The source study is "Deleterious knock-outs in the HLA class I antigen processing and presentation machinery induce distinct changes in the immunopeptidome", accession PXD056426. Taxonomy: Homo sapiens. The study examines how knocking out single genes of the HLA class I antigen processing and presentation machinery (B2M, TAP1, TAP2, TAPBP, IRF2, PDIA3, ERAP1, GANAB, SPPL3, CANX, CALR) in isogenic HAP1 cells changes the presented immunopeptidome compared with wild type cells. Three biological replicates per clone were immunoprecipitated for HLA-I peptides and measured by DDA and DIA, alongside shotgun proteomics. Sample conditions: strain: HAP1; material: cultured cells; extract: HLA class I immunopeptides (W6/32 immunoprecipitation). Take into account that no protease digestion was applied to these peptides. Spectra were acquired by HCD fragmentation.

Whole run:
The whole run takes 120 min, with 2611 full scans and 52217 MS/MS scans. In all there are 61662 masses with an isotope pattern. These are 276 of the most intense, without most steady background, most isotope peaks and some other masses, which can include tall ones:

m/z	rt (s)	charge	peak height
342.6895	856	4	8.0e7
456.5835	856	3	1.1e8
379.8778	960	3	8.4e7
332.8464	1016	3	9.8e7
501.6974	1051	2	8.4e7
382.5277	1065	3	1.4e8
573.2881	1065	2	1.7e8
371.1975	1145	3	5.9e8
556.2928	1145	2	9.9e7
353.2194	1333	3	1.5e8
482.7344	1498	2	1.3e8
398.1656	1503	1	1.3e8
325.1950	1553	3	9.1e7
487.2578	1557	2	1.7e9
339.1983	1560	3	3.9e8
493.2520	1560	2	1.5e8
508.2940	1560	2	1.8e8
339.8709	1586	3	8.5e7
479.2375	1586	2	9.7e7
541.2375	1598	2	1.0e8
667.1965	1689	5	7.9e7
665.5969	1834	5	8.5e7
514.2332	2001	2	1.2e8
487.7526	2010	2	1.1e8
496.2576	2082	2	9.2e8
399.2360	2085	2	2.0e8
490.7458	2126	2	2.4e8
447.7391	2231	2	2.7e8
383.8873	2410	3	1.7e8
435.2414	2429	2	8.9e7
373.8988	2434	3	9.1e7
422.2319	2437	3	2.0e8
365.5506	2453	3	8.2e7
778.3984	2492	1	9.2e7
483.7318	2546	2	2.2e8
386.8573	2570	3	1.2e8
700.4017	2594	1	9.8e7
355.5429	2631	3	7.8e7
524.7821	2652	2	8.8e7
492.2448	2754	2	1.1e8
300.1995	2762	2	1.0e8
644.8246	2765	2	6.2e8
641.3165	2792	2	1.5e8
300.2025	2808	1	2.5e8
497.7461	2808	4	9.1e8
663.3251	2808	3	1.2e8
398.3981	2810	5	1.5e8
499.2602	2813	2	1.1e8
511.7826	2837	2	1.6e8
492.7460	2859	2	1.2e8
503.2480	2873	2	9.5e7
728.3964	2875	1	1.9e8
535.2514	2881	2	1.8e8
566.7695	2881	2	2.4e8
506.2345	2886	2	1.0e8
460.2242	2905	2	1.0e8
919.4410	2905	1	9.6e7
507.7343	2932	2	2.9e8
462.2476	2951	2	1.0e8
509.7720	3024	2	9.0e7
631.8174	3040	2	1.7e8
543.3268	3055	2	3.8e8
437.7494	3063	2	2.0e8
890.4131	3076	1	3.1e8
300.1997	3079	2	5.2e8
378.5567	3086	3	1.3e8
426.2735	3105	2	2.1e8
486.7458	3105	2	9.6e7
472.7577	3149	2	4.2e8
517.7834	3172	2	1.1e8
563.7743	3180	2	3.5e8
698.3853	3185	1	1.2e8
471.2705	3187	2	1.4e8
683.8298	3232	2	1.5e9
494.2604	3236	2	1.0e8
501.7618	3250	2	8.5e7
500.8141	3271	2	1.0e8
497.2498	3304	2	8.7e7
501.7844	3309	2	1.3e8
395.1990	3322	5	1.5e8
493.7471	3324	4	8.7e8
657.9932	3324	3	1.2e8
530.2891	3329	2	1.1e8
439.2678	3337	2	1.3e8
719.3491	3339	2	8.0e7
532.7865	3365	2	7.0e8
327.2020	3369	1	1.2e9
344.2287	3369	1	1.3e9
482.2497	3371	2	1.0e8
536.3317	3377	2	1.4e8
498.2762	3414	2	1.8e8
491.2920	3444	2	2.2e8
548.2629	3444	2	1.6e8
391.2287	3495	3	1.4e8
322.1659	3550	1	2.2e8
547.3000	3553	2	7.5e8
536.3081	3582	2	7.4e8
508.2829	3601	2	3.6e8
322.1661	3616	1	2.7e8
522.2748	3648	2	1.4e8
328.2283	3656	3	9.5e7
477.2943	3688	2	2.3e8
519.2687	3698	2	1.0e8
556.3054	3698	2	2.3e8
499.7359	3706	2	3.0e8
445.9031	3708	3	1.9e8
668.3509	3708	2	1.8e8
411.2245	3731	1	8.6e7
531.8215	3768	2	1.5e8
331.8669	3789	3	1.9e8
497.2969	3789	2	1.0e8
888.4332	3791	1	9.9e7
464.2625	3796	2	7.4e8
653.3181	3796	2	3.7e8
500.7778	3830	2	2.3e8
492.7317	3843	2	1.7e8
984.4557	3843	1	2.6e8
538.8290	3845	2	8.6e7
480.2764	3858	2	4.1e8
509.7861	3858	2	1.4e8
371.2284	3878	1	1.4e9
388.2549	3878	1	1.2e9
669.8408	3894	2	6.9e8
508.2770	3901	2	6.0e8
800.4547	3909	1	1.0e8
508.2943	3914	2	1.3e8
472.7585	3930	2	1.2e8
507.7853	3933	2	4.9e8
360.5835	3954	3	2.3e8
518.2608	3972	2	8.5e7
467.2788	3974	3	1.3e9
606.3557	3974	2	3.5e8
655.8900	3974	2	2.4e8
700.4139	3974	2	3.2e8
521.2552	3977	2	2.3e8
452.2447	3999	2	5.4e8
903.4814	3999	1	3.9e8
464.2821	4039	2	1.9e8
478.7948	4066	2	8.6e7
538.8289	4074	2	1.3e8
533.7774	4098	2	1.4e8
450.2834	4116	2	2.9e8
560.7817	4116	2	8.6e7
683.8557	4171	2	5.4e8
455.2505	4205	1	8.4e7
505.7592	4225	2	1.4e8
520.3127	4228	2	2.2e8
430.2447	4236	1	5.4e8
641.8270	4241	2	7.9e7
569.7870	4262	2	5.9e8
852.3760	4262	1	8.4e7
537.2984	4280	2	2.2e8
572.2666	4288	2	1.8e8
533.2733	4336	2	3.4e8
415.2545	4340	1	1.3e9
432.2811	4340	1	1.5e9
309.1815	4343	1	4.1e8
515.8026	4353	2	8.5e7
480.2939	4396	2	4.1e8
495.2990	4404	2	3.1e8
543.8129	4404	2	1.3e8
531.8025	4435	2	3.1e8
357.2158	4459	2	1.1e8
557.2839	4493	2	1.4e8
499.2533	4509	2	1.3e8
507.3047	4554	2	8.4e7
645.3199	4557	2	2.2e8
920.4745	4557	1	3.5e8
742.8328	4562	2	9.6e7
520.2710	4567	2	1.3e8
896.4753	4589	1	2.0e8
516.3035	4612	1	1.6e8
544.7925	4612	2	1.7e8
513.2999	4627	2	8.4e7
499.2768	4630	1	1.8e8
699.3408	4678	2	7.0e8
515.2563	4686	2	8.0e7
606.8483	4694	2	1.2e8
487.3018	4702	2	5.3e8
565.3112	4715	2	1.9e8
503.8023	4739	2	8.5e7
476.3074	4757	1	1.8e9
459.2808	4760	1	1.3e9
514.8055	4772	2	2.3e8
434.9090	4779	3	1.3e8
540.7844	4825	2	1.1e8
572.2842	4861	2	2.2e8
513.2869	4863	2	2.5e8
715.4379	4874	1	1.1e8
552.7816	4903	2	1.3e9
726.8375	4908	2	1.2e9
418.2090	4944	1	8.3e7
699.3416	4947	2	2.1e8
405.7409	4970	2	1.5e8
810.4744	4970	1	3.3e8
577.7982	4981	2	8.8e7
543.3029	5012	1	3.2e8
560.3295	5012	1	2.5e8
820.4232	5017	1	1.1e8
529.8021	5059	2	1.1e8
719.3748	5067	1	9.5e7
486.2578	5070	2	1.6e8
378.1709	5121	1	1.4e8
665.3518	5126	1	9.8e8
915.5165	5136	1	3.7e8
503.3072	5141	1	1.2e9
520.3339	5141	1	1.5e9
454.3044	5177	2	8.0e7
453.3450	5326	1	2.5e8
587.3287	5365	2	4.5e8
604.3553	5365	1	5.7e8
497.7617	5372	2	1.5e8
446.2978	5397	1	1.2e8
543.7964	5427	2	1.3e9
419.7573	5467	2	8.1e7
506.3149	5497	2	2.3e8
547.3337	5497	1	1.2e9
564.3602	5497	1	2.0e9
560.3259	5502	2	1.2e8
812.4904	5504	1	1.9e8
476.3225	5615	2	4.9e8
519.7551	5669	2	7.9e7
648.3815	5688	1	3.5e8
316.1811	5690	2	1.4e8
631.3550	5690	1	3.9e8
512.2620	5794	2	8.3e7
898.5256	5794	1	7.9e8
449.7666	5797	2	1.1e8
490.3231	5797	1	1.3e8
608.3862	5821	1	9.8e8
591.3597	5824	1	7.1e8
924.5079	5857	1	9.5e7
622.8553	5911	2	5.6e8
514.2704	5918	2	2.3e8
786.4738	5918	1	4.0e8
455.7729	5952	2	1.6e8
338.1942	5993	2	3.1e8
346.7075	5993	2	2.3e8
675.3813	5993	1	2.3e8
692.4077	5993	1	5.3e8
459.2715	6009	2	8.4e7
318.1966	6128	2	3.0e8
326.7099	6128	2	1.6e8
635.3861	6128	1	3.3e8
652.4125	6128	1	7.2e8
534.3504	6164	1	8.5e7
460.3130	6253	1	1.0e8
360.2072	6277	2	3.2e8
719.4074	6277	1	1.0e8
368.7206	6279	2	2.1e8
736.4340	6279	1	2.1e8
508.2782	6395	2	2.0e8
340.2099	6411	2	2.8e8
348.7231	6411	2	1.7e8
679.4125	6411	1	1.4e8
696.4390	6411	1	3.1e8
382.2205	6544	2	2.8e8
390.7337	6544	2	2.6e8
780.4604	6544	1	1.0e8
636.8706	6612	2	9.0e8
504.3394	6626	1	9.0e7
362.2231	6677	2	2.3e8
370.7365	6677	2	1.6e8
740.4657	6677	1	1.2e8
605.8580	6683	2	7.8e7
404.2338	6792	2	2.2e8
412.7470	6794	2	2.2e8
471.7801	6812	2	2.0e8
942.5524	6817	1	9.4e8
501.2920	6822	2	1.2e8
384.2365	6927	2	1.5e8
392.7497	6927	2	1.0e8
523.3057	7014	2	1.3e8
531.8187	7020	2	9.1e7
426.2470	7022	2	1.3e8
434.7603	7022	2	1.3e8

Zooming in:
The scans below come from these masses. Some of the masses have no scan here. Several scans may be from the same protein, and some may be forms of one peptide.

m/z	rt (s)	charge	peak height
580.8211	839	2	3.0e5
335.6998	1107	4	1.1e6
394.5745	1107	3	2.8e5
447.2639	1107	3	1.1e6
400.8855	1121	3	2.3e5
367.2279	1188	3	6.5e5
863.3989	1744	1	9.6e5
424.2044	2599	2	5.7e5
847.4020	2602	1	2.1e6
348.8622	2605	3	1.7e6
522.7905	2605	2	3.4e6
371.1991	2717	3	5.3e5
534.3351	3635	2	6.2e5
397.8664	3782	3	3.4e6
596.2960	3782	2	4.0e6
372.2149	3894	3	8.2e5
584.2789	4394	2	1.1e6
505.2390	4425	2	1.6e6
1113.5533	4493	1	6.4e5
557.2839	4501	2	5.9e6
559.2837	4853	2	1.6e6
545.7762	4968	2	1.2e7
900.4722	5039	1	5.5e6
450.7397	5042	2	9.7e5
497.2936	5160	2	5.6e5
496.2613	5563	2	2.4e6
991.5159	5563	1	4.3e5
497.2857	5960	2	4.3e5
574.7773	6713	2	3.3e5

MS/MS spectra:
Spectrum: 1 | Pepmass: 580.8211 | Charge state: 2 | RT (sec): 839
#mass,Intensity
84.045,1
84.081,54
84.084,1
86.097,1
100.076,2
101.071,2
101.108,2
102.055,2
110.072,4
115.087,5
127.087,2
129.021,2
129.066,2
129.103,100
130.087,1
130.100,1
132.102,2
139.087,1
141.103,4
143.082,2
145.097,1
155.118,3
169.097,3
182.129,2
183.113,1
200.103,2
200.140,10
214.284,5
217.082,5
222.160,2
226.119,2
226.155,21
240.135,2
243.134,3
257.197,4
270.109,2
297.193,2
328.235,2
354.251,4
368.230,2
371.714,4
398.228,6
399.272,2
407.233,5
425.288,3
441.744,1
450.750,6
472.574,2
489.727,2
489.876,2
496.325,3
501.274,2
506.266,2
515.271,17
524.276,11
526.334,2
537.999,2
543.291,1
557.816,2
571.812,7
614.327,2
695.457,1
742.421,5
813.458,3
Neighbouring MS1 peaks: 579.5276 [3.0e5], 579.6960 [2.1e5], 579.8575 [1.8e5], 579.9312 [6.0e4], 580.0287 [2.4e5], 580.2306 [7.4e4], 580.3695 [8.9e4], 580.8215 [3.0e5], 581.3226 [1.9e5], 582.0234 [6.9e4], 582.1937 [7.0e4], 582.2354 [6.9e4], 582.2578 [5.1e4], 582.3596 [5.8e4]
Candidate: REEKAKASEL
Conf.: confident, 99%
Competing matches: none
Interpreted peaks:
84.045  immonium E-18
84.081  immonium K-17
86.097  immonium L/I
101.108  immonium K
102.055  immonium E
132.102  y1
243.134  y2-18
371.714  b6^2
398.228  b7-18^2
407.233  b7^2
441.744  b8-18^2
450.750  b8^2
506.266  b9-18^2
515.271  b9^2
543.291  b4
571.812  prec-18^2
614.327  b5
742.421  b6
813.458  b7

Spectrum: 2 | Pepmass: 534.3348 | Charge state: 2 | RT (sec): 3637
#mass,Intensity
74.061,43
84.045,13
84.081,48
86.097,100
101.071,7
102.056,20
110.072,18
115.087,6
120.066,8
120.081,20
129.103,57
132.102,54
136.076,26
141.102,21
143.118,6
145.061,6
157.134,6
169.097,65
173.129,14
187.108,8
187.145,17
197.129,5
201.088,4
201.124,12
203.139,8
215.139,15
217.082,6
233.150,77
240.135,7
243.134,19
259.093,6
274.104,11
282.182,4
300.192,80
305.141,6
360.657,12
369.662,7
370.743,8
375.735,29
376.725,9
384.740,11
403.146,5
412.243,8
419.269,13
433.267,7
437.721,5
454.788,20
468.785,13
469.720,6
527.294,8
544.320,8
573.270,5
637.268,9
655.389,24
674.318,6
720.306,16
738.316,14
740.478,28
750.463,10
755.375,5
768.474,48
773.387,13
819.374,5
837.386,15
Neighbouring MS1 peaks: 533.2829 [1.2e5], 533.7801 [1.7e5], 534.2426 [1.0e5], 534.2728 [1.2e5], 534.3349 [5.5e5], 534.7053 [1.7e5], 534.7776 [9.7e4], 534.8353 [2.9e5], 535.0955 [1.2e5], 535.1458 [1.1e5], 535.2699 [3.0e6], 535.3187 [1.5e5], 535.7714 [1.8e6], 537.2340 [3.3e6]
Candidate: SVIIQNLPAL
Conf.: leaning, 70%
Competing matches: none
Interpreted peaks:
84.045  immonium Q-17
86.097  immonium L/I
101.071  immonium Q
132.102  y1
169.097  b2-18
187.108  b2
203.139  y2
282.182  b3-18
300.192  b3

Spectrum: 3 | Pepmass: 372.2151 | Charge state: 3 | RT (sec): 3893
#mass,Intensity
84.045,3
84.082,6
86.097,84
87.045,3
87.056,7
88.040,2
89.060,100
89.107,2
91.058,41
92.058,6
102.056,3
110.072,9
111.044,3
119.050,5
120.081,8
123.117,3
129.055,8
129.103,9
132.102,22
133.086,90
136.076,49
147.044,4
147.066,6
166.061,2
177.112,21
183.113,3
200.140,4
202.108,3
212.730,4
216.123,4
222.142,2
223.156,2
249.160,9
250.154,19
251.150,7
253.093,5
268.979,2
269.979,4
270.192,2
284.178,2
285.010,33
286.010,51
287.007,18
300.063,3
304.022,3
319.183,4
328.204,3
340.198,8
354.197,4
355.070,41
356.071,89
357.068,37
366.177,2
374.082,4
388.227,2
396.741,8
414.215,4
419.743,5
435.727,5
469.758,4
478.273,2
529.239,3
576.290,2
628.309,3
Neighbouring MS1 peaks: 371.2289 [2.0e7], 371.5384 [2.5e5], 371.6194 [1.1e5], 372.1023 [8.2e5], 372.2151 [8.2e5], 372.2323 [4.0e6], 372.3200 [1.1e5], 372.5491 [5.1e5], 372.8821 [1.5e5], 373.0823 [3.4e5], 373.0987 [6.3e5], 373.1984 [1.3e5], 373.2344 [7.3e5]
Candidate: YLHDVKNIL
Conf.: confident, 99%
Competing matches: none
Interpreted peaks:
84.082  immonium K-17
86.097  immonium L/I
87.056  immonium N
88.040  immonium D
110.072  immonium H
132.102  y1
136.076  immonium Y
249.160  a2
366.177  int LHD
414.215  b3
419.743  y7^2
435.727  b7^2
529.239  b4
628.309  b5

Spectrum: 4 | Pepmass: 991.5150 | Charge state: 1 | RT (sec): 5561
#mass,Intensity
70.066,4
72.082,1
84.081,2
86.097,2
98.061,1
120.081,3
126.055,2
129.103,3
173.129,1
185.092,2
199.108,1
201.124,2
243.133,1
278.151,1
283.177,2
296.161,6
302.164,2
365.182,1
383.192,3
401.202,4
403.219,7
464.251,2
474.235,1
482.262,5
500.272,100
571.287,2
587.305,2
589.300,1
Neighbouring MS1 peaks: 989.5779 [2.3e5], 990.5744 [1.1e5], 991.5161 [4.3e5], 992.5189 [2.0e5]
Candidate: SLFGSPPTSV
Conf.: fairly confident, 90%
Competing matches: none
Interpreted peaks:
70.066  immonium P
72.082  immonium V
86.097  immonium L/I
120.081  immonium F
173.129  a2
185.092  int SP
199.108  int PT
201.124  b2
278.151  int PPT-18
296.161  int PPT
383.192  int SPPT
403.219  y4
474.235  b5-18
482.262  y5-18
500.272  y5
571.287  b6-18
587.305  y6
589.300  b6

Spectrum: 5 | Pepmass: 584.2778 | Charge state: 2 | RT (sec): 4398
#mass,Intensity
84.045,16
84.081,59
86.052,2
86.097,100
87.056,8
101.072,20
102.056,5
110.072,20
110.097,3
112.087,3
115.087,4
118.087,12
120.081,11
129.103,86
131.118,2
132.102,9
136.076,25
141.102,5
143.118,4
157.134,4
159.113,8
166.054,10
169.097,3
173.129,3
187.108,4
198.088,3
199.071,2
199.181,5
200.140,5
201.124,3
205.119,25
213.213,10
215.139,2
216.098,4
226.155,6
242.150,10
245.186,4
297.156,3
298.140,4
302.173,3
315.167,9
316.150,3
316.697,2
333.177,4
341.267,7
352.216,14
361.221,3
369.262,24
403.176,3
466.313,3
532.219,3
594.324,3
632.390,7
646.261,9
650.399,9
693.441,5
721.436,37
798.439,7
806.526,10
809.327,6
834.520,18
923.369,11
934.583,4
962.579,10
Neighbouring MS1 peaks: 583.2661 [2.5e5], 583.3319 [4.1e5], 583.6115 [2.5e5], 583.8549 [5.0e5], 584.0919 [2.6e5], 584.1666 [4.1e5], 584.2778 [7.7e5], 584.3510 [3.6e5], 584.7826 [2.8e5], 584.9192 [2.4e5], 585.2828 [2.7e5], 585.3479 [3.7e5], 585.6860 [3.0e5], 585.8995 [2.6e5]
Candidate: RMDENYNLL
Conf.: confident, 98%
Competing matches: none
Interpreted peaks:
84.045  immonium E-18
86.097  immonium L/I
87.056  immonium N
102.056  immonium E
112.087  immonium R-17
132.102  y1
136.076  immonium Y
245.186  y2
403.176  b3
532.219  b4
646.261  b5
809.327  b6
923.369  b7
Looks chimeric with: RVLPPSALQSV (2+), giving y1 118.087, y2 205.119, y3 333.177, b3 369.262, b4 466.313, b6 650.399, b7 721.436, y8 798.439, b8 834.520, b9 962.579

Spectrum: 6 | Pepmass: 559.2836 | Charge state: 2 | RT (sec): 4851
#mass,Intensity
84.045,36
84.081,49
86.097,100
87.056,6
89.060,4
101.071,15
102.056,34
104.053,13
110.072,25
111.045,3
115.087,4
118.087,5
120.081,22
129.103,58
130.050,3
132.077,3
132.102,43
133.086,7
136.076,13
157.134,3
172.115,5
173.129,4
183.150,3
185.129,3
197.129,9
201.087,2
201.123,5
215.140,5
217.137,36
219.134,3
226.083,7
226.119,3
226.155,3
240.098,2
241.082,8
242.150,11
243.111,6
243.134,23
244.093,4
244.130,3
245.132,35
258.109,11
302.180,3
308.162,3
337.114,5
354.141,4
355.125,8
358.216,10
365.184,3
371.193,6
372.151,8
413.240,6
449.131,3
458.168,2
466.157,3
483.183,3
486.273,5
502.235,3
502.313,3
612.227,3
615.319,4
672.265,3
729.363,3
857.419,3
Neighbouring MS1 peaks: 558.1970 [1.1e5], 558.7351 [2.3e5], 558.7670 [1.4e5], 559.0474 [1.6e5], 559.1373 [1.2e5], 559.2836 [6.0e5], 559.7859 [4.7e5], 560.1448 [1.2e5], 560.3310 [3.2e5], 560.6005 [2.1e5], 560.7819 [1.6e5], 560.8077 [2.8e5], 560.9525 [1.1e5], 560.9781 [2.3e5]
Candidate: MLIQENQEL
Conf.: fairly confident, 95%
Competing matches: none
Interpreted peaks:
84.045  immonium E-18
86.097  immonium L/I
87.056  immonium N
101.071  immonium Q
102.056  immonium E
104.053  immonium M
132.102  y1
217.137  a2
243.134  y2-18
245.132  b2
354.141  int QEN-18
358.216  b3
371.193  y3-18
372.151  int QEN
486.273  b4
615.319  b5
729.363  b6
857.419  b7

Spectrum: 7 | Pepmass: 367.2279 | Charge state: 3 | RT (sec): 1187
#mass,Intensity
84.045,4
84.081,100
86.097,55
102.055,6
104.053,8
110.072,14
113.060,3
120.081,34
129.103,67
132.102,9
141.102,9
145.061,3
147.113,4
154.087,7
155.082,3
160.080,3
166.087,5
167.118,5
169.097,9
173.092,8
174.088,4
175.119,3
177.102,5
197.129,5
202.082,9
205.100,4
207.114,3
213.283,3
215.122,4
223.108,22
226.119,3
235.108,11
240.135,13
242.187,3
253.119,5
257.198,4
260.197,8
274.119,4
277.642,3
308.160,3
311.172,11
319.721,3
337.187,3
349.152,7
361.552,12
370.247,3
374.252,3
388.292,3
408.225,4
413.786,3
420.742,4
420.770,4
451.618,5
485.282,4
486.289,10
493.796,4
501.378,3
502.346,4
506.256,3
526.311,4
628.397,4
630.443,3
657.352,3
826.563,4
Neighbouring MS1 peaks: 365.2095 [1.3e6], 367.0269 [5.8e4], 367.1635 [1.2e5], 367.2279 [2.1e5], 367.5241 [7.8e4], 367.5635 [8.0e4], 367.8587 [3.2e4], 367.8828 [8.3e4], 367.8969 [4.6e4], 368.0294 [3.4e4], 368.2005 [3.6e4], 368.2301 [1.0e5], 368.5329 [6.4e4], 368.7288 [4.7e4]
Candidate: KMTTHLKKL
Conf.: confident, 99%
Competing matches: none
Interpreted peaks:
84.081  immonium K-17
86.097  immonium L/I
104.053  immonium M
110.072  immonium H
132.102  y1
223.108  b4-17^2
242.187  y2-18
260.197  y2
319.721  y5^2
361.552  prec-17^3
370.247  y6^2
388.292  y3
420.742  b7^2
420.770  y7^2
486.289  y8^2
501.378  y4

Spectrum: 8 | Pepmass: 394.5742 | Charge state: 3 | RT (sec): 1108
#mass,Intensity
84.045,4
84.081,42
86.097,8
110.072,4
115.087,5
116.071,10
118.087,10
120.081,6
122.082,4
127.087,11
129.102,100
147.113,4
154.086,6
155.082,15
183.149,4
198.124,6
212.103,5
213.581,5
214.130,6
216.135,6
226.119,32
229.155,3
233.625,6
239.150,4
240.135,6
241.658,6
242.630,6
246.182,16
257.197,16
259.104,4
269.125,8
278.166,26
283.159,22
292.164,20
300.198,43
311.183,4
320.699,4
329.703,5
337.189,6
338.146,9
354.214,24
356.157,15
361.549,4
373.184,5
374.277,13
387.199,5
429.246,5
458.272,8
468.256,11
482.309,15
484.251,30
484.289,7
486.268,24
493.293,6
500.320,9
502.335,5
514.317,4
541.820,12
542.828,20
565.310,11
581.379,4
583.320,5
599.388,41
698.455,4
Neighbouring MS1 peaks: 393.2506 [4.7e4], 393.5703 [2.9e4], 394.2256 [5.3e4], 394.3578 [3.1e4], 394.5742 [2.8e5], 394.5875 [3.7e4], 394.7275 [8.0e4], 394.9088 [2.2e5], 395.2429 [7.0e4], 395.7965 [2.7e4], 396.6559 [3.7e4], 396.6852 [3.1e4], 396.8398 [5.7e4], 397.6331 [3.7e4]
Candidate: PGGGSKVPQKKV
Conf.: confident, 99%
Competing matches: none
Interpreted peaks:
84.045  immonium Q-17
84.081  immonium K-17
118.087  y1
127.087  a2
155.082  b2
198.124  int PQ-28
212.103  b3
216.135  int SK
226.119  int PQ
229.155  y2-17
233.625  b6-18^2
242.630  b6^2
246.182  y2
257.197  int KK
259.104  int GGGS
269.125  b4
283.159  b7-18^2
292.164  b7^2
300.198  y5^2
338.146  b5-18
354.214  int PQK
356.157  b5
374.277  y3
482.309  int PQKK
484.251  b6
502.335  y4
514.317  y10^2
542.828  y11^2
565.310  b7-18
583.320  b7
599.388  y5
698.455  y6

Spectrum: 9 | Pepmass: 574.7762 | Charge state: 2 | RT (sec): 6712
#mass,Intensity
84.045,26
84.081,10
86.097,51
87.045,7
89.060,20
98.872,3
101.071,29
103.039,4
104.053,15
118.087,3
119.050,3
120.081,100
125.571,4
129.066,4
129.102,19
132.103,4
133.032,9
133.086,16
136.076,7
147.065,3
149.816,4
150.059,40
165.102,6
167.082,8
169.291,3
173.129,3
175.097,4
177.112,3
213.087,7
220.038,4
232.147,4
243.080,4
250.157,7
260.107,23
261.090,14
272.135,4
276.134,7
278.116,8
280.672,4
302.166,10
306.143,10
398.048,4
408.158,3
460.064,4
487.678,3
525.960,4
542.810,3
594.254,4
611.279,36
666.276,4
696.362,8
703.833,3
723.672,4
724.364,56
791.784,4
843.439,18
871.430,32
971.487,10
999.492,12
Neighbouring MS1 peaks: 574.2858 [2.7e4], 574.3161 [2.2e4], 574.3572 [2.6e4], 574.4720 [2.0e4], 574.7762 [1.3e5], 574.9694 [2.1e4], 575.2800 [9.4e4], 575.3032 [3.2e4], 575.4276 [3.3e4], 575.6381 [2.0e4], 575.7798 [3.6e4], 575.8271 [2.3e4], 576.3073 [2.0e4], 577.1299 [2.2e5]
Candidate: [Gln->pyro-Glu]-QEVRDLFQM
Conf.: fairly confident, 95%
Competing matches: none
Interpreted peaks:
84.045  a1
86.097  immonium L/I
101.071  immonium Q
104.053  immonium M
120.081  immonium F
150.059  y1
213.087  a2
260.107  y2-18
261.090  y2-17
272.135  int RD
276.134  int FQ
278.116  y2
306.143  b5^2
408.158  y3-17
594.254  b5-17
611.279  b5
724.364  b6
843.439  a7
871.430  b7
999.492  b8

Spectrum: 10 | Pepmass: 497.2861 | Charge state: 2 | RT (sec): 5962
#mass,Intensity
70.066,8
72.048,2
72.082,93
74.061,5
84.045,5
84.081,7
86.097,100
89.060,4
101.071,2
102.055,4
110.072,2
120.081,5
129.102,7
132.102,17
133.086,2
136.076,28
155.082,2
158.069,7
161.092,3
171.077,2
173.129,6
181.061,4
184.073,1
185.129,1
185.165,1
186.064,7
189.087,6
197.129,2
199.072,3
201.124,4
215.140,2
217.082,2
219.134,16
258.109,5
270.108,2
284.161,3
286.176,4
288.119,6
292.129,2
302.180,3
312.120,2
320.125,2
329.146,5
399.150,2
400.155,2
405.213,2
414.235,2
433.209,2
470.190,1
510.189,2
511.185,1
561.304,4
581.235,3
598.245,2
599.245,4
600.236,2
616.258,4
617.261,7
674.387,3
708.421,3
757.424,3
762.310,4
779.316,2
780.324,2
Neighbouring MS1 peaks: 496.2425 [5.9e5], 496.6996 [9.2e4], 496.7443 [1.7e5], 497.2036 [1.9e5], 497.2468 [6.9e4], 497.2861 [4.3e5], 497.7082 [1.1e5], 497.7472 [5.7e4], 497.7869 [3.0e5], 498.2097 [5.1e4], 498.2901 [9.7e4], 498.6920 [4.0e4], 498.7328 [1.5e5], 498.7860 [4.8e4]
Candidate: none found

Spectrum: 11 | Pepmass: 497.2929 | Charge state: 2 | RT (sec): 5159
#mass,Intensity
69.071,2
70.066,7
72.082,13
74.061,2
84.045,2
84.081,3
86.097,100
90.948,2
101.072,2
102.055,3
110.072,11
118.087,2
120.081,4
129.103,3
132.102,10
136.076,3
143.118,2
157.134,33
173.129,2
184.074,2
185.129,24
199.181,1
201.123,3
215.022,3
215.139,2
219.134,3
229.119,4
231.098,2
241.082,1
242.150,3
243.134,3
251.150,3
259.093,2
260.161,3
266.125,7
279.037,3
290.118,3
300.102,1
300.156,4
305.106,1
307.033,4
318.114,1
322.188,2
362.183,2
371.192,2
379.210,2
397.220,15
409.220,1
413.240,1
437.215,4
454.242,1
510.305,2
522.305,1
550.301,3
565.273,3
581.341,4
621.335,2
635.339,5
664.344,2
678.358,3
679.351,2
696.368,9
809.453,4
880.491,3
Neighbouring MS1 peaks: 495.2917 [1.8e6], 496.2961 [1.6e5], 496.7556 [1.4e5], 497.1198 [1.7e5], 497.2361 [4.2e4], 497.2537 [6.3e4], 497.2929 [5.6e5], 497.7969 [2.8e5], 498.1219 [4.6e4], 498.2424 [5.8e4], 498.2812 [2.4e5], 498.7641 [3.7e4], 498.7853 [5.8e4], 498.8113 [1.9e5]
Candidate: LAIDAIHQL
Conf.: confident, 99%
Competing matches: none
Interpreted peaks:
84.045  immonium Q-17
86.097  immonium L/I
101.072  immonium Q
110.072  immonium H
132.102  y1
157.134  a2
185.129  b2
201.123  int ID-28
229.119  int ID
242.150  y2-18
243.134  y2-17
251.150  int IH
260.161  y2
266.125  int HQ
300.156  int AID
322.188  int AIH
371.192  int AIDA
379.210  y3-18
397.220  y3
413.240  b4
437.215  int DAIH
510.305  y4
581.341  y5
678.358  y6-18
696.368  y6
809.453  y7
880.491  y8

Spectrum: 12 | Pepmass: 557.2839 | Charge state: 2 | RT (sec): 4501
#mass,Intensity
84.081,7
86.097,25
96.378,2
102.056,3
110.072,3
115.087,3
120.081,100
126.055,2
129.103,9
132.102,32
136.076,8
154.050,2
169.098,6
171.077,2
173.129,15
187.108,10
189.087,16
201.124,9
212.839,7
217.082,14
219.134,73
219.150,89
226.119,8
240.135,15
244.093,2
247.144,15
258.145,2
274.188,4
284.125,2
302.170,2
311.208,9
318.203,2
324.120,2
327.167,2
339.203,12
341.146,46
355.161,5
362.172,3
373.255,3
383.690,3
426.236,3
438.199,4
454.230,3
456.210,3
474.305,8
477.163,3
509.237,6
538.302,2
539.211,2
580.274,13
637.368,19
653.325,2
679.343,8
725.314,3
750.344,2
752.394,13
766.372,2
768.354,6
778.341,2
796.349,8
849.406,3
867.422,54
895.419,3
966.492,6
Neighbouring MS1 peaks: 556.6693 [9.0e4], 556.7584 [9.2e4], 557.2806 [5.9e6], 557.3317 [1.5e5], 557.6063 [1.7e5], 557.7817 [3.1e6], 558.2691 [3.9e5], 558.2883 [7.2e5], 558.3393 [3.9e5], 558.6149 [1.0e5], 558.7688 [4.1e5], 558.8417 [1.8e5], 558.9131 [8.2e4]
Candidate: FVDDYTVRV
Conf.: confident, 99%
Competing matches: none
Interpreted peaks:
120.081  immonium F
136.076  immonium Y
173.129  int TV-28
201.124  int TV
219.150  a2
247.144  b2
274.188  y2
362.172  b3
373.255  y3
474.305  y4
637.368  y5
752.394  y6
849.406  y7-18
867.422  y7
966.492  y8

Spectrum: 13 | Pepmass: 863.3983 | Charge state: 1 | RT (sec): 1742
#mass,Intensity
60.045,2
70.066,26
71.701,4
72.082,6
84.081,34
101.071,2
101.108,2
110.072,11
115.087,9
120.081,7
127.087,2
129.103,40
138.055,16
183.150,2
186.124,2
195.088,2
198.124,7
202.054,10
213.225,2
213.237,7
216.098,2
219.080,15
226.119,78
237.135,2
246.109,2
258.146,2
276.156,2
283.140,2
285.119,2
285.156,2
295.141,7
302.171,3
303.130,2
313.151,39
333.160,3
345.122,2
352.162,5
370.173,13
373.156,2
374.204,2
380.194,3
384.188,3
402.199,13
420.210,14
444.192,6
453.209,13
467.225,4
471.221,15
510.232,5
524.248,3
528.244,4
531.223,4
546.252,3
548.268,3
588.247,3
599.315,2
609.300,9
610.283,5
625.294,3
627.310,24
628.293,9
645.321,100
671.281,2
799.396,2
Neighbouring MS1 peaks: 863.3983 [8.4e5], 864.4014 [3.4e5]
Candidate: AM[Oxidation]PQSGTGV
Conf.: confident, 99%
Competing matches: none
Interpreted peaks:
60.045  immonium S
70.066  immonium P
72.082  immonium V
101.071  immonium Q
216.098  int GTG
219.080  b2
246.109  int SGT
258.146  y3-18
276.156  y3
295.141  int PQS-18
303.130  int SGTG
313.151  int PQS
370.173  int PQSG
373.156  int M[Oxidation]PQ
380.194  b4-64
402.199  y5-18
420.210  y5
444.192  b4
467.225  b5-64
471.221  int PQSGT
524.248  b6-64
528.244  int PQSGTG
531.223  b5
548.268  y6
588.247  b6
625.294  b7-64
627.310  y7-18
628.293  y7-17
645.321  y7
671.281  b7-18
799.396  prec-64

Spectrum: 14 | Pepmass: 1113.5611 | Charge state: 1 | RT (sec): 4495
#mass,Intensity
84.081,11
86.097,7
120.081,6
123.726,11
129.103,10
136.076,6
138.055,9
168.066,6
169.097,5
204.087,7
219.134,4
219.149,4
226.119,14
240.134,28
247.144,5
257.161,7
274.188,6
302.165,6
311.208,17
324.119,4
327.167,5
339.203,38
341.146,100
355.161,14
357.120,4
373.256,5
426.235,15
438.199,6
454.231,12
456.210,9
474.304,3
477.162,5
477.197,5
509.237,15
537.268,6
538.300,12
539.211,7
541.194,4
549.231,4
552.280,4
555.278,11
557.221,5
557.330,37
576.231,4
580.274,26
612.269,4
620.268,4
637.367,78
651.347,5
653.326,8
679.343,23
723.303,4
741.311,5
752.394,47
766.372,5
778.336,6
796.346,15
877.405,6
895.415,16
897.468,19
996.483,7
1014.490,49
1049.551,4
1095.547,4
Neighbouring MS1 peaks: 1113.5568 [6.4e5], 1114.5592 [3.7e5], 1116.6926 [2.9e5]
Same neutral mass as scan 12, at another charge and at about the same time. Recurring here: scan 12's b2, y2, y3, y4, y5 and y6.
Candidate: FVDDYTVRV
Conf.: confident, 98%
Competing matches: none
Interpreted peaks:
120.081  immonium F
136.076  immonium Y
219.149  a2
247.144  b2
274.188  y2
373.256  y3
474.304  y4
477.197  b4
637.367  y5
723.303  b6-18
741.311  b6
752.394  y6
996.483  b8
1095.547  prec-18

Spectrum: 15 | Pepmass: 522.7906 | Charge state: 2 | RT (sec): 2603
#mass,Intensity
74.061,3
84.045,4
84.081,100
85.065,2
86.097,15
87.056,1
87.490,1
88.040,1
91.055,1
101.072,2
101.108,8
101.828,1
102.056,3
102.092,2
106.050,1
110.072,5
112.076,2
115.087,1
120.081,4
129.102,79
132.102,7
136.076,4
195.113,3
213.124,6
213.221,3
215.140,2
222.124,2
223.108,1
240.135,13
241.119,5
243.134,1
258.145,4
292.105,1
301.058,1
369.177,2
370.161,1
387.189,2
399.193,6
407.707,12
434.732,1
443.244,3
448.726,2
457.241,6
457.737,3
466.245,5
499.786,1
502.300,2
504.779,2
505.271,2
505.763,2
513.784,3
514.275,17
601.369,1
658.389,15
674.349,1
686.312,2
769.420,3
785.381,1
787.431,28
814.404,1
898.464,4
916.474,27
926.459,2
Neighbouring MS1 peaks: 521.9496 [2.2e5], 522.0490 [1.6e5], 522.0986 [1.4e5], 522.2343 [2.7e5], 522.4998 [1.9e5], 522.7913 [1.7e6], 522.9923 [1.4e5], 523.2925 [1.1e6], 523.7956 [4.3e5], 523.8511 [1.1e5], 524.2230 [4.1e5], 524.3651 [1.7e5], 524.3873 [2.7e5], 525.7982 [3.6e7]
Candidate: KEEGVRDVL
Conf.: confident, 99%
Competing matches: none
Interpreted peaks:
84.045  immonium E-18
84.081  immonium K-17
86.097  immonium L/I
88.040  immonium D
101.108  a1
102.056  immonium E
132.102  y1
240.135  b2-18
241.119  b2-17
258.145  b2
369.177  b3-18
370.161  b3-17
387.189  b3
399.193  b7-17^2
407.707  b7^2
448.726  b8-17^2
457.241  b8^2
502.300  y4
513.784  prec-18^2
514.275  prec-17^2
601.369  y5
658.389  y6
769.420  y7-18
787.431  y7
814.404  b7
898.464  y8-18
916.474  y8

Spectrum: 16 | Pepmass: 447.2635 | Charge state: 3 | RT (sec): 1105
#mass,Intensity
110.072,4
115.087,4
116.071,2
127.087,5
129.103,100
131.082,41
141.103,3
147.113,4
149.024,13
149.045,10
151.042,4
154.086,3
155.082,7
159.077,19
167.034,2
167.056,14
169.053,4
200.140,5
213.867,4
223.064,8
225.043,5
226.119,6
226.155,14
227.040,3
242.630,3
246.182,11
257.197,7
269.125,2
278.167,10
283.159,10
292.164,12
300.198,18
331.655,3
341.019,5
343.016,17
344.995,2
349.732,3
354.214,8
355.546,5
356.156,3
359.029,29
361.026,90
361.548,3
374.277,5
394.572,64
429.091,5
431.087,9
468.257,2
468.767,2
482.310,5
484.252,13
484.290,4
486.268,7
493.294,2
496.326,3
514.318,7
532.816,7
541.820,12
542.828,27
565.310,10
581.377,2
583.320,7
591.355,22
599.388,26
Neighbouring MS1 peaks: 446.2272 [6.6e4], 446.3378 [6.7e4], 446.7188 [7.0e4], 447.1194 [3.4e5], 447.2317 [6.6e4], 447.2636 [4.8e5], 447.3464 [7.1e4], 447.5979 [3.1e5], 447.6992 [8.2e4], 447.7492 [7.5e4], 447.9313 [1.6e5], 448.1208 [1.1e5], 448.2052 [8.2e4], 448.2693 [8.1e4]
Compared with scan 8, this peptide measures about 158.07 Da heavier. Recurring here: that scan's y2, y3, y5, y5^2, y10^2 and y11^2.
Candidate: SAPGGGSKVPQKKV
Conf.: confident, 99%
Competing matches: none
Interpreted peaks:
131.082  a2
159.077  b2
226.119  int APG
246.182  y2
269.125  int PGGG
300.198  y5^2
349.732  y6^2
354.214  int PQK
356.156  int PGGGS
374.277  y3
394.572  y12^3
482.310  int PQKK
484.252  int PGGGSK
514.318  y10^2
542.828  y11^2
591.355  y12^2
599.388  y5

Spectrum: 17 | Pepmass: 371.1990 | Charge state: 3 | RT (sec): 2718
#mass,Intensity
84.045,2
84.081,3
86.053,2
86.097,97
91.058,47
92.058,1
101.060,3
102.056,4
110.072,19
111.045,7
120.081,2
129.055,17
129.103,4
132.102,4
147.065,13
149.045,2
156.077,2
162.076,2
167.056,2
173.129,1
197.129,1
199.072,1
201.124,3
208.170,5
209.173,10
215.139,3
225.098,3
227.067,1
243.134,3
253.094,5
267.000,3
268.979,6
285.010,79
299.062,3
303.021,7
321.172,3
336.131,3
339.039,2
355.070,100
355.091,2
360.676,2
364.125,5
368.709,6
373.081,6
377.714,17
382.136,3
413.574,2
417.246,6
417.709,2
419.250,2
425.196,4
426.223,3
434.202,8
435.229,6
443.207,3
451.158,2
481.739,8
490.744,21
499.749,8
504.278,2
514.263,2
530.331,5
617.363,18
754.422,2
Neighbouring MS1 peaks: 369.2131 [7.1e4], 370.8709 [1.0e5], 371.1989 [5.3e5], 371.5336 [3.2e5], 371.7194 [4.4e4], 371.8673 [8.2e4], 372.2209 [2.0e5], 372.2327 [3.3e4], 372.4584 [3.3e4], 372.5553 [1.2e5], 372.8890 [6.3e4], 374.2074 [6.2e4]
Candidate: IEDHSIREL
Conf.: confident, 99%
Competing matches: none
Interpreted peaks:
84.045  immonium E-18
86.097  immonium L/I
102.056  immonium E
110.072  immonium H
132.102  y1
215.139  a2
243.134  b2
364.125  int EDH-18
368.709  y6-18^2
377.714  y6^2
382.136  int EDH
417.246  y3
417.709  b7-17^2
426.223  b7^2
435.229  y7^2
481.739  b8-18^2
490.744  b8^2
499.749  y8^2
530.331  y4
617.363  y5
754.422  y6

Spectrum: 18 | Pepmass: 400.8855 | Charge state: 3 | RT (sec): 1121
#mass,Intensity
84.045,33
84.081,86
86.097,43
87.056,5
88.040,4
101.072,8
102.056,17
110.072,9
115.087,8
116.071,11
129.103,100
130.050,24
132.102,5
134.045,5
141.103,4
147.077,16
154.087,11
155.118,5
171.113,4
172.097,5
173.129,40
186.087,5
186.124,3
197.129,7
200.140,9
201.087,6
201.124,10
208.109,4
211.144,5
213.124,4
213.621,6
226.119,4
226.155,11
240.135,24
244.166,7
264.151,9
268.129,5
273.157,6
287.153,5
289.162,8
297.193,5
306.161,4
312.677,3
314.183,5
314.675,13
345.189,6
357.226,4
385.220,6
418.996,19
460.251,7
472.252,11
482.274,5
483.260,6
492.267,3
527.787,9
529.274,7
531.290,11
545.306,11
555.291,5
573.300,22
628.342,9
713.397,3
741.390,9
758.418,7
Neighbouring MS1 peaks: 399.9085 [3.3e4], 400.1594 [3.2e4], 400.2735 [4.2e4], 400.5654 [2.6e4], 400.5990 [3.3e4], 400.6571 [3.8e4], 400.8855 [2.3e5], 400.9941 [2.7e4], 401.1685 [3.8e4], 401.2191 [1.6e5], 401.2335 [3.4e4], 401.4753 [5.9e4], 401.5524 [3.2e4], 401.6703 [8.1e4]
Candidate: SIRDTPAKNAQ
Conf.: confident, 99%
Competing matches: none
Interpreted peaks:
84.045  immonium Q-17
84.081  immonium K-17
86.097  immonium L/I
87.056  immonium N
88.040  immonium D
101.072  immonium Q
130.050  y1-17
147.077  y1
173.129  a2
201.087  y2-17
201.124  b2
287.153  b5^2
297.193  int PAK
306.161  y6-17^2
314.183  int AKN
314.675  y6^2
357.226  b3
385.220  int IRD
460.251  y4
472.252  b4
482.274  int PAKNA
483.260  b9-18^2
492.267  b9^2
527.787  b10^2
531.290  y5
545.306  a5
555.291  b5-18
573.300  b5
628.342  y6
713.397  a7
741.390  b7

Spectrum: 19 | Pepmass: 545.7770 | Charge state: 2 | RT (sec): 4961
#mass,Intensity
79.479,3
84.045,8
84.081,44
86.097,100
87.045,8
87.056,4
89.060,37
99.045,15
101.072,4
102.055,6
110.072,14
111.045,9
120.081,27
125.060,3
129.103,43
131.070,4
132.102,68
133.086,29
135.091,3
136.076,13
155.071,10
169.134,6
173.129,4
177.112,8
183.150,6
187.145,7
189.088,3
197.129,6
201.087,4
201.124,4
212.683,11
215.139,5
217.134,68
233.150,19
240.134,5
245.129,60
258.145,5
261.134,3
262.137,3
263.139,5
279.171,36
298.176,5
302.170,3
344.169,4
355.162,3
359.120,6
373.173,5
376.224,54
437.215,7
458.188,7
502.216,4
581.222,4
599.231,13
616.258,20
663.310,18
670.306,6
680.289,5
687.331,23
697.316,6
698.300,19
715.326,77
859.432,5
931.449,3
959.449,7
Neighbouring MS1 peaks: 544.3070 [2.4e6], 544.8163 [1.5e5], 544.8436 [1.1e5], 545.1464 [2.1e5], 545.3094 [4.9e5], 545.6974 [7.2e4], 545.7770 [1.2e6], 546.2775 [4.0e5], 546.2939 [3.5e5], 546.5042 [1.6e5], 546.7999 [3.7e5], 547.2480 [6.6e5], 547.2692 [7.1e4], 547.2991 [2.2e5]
Candidate: KEDENVPFL
Conf.: confident, 99%
Competing matches: none
Interpreted peaks:
84.045  immonium E-18
84.081  immonium K-17
86.097  immonium L/I
87.056  immonium N
102.055  immonium E
120.081  immonium F
132.102  y1
169.134  int VP-28
197.129  int VP
217.134  int PF-28
240.134  b2-18
245.129  int PF
258.145  b2
279.171  y2
355.162  b3-18
359.120  int DEN
373.173  b3
376.224  y3
458.188  int DENV
502.216  b4
599.231  b5-17
616.258  b5
687.331  a6
697.316  b6-18
698.300  b6-17
715.326  b6
931.449  a8
959.449  b8

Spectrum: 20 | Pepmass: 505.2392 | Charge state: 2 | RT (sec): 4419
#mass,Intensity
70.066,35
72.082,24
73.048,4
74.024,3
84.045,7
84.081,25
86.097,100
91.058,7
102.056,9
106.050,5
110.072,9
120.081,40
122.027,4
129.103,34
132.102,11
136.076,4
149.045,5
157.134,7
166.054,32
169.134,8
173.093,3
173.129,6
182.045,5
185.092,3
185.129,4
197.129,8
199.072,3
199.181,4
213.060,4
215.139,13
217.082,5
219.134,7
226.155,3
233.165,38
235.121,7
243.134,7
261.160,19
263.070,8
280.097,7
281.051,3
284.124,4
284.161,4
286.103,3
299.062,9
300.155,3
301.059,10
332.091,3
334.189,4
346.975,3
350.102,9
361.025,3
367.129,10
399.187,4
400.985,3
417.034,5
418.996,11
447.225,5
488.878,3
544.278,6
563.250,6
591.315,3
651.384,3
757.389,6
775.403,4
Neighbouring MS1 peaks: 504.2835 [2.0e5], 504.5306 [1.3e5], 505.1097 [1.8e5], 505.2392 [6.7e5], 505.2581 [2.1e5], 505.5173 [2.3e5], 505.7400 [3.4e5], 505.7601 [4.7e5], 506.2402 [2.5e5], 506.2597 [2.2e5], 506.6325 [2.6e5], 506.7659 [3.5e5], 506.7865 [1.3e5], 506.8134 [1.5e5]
Candidate: FLADPVSNM[Oxidation]
Conf.: confident, 99%
Competing matches: none
Interpreted peaks:
70.066  immonium P
72.082  immonium V
86.097  immonium L/I
102.056  y1-64
120.081  immonium F
157.134  int LA-28
166.054  y1
169.134  int PV-28
185.129  int LA
197.129  int PV
233.165  a2
261.160  b2
263.070  y2-17
280.097  y2
284.124  int ADP
284.161  int PVS
300.155  int LAD
350.102  y3-17
367.129  y3
399.187  int DPVS
447.225  b4
544.278  b5
563.250  y5

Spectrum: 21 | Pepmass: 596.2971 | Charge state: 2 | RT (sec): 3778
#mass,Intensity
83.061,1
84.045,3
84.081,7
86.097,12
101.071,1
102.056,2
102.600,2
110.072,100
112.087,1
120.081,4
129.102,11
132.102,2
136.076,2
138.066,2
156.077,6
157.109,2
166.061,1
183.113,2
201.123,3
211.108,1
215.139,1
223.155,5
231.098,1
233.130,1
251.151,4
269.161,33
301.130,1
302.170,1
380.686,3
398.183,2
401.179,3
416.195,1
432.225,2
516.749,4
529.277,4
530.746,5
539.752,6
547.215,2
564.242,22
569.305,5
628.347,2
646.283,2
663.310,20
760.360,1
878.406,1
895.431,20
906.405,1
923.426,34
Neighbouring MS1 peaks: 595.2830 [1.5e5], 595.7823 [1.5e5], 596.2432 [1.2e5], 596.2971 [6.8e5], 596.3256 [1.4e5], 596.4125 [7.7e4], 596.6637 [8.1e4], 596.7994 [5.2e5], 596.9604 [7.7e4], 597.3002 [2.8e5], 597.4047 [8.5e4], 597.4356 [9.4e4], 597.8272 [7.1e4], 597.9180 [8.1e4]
Candidate: REYDVPYHI
Conf.: confident, 99%
Competing matches: none
Interpreted peaks:
84.045  immonium E-18
86.097  immonium L/I
102.056  immonium E
110.072  immonium H
112.087  immonium R-17
132.102  y1
136.076  immonium Y
251.151  y2-18
269.161  y2
301.130  int YH
380.686  b6^2
398.183  int PYH
432.225  y3
529.277  y4
530.746  b8^2
547.215  b4-17
564.242  b4
628.347  y5
646.283  b5-17
663.310  b5
760.360  b6
895.431  a7
906.405  b7-17
923.426  b7

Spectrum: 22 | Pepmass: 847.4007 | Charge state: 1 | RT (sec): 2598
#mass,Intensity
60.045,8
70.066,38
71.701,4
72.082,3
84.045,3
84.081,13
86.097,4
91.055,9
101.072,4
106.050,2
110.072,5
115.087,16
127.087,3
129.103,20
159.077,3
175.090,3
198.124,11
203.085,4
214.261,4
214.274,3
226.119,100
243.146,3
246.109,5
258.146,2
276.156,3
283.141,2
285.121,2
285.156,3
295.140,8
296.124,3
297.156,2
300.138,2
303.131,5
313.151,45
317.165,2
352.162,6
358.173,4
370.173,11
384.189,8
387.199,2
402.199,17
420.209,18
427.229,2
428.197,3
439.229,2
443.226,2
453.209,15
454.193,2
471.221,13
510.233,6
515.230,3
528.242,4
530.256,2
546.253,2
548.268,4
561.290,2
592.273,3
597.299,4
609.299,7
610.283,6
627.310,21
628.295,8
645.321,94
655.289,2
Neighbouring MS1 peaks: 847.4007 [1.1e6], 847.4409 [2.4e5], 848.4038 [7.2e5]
Relative to scan 13, the neutral mass is about 16.00 Da lighter. The peaks in common include that scan's y3, y5, y6 and y7. Moved by the same mass: that scan's b2 to 203.085, b4 to 428.197, b5 to 515.230.
Candidate: AMPQSGTGV
Conf.: confident, 99%
Competing matches: none
Interpreted peaks:
60.045  immonium S
70.066  immonium P
72.082  immonium V
84.045  immonium Q-17
101.072  immonium Q
175.090  a2
203.085  b2
246.109  int SGT
258.146  y3-18
276.156  y3
295.140  int PQS-18
300.138  b3
303.131  int SGTG
313.151  int PQS
370.173  int PQSG
402.199  y5-18
420.209  y5
428.197  b4
471.221  int PQSGT
515.230  b5
528.242  int PQSGTG
530.256  y6-18
548.268  y6
627.310  y7-18
628.295  y7-17
645.321  y7
655.289  b7-18

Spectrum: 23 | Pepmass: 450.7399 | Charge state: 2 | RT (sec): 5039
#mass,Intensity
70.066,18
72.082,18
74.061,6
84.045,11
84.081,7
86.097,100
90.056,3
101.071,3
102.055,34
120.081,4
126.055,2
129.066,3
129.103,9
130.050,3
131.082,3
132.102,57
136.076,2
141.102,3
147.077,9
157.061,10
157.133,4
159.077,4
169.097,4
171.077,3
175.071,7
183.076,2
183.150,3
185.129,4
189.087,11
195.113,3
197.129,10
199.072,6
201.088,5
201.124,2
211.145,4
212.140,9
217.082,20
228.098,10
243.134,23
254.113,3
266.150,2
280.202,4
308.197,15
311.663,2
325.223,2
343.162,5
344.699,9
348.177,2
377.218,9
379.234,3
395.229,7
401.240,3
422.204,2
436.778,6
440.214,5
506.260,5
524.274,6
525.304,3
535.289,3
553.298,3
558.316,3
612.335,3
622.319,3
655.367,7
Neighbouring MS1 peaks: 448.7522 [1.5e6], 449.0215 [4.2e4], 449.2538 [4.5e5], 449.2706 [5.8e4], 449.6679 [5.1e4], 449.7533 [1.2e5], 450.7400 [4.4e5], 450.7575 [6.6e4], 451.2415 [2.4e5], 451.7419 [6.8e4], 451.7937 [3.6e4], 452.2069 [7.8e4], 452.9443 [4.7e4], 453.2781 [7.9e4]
Candidate: SSAPPLSEL
Conf.: confident, 99%
Competing matches: none
Interpreted peaks:
70.066  immonium P
84.045  immonium E-18
86.097  immonium L/I
102.055  immonium E
131.082  int SA-28
132.102  y1
141.102  int AP-28
147.077  a2
157.061  b2-18
159.077  int SA
169.097  int AP
175.071  b2
183.150  int PL-28
189.087  int SE-28
195.113  int PP
199.072  int SE-18
201.124  int LS
211.145  int PL
217.082  int SE
228.098  b3-18
243.134  y2-18
266.150  int APP
308.197  int PPL
343.162  b4
348.177  y3
379.234  int APPL
395.229  int PPLS
422.204  b5-18
440.214  b5
524.274  int PPLSE
525.304  a6
535.289  b6-18
553.298  b6
558.316  y5
622.319  b7-18
655.367  y6

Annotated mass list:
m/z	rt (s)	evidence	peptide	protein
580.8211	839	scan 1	REEKAKASEL	WASHC2A (or a close relative)
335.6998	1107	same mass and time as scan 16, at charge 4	SAPGGGSKVPQKKV	NPM1
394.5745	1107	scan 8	PGGGSKVPQKKV	NPM1
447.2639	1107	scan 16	SAPGGGSKVPQKKV	NPM1
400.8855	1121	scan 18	SIRDTPAKNAQ	NPM1
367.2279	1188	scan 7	KMTTHLKKL	SUMO1
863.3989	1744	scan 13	AM[Oxidation]PQSGTGV	PSMD14
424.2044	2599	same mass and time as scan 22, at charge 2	AMPQSGTGV	PSMD14
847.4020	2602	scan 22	AMPQSGTGV	PSMD14
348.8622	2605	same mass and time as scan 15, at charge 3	KEEGVRDVL	IARS1
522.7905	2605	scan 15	KEEGVRDVL	IARS1
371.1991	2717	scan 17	IEDHSIREL	PIK3R4
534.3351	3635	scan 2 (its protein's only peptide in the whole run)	SVIIQNLPAL (uncertain)	NPSR1, if the peptide is right (rests on one peptide)
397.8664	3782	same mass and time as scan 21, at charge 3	REYDVPYHI	POLE
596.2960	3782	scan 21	REYDVPYHI	POLE
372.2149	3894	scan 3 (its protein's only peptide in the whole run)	YLHDVKNIL	PREP (rests on one peptide)
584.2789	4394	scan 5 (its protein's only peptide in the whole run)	RMDENYNLL	CCDC3 (rests on one peptide)
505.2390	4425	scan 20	FLADPVSNM[Oxidation]	YIF1B
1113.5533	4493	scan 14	FVDDYTVRV	PSMD14
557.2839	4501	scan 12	FVDDYTVRV	PSMD14
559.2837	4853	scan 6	MLIQENQEL	WTAP
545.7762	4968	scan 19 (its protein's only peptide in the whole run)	KEDENVPFL	RALA (rests on one peptide)
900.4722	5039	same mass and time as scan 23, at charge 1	SSAPPLSEL	PIK3R4
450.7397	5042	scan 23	SSAPPLSEL	PIK3R4
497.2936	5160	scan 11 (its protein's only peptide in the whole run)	LAIDAIHQL	STK38L (rests on one peptide)
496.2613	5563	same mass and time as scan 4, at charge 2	SLFGSPPTSV	WASHC2A (or a close relative)
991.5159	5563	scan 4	SLFGSPPTSV	WASHC2A (or a close relative)
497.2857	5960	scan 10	unassigned	-
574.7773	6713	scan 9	[Gln->pyro-Glu]-QEVRDLFQM	UCK2

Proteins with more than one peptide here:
- Scans 1 and 4: 2 peptides of WASH complex subunit 2A (WASHC2A, Q641Q2). These scans cover residues 599-608 and 700-709 of its 1341 residues. Each could also come from a close relative.
- Scans 8, 16 and 18: 3 peptides of Nucleophosmin (NPM1, P06748). These scans cover residues 143-156 and 195-205 of its 294 residues.
- Scans 12, 13, 14 and 22: 2 peptides of 26S proteasome non-ATPase regulatory subunit 14 (PSMD14, O00487). These scans cover residues 61-69 and 74-82 of its 310 residues.
- Scans 17 and 23: 2 peptides of Phosphoinositide 3-kinase regulatory subunit 4 (PIK3R4, Q99570). These scans cover residues 281-289 and 1227-1235 of its 1358 residues.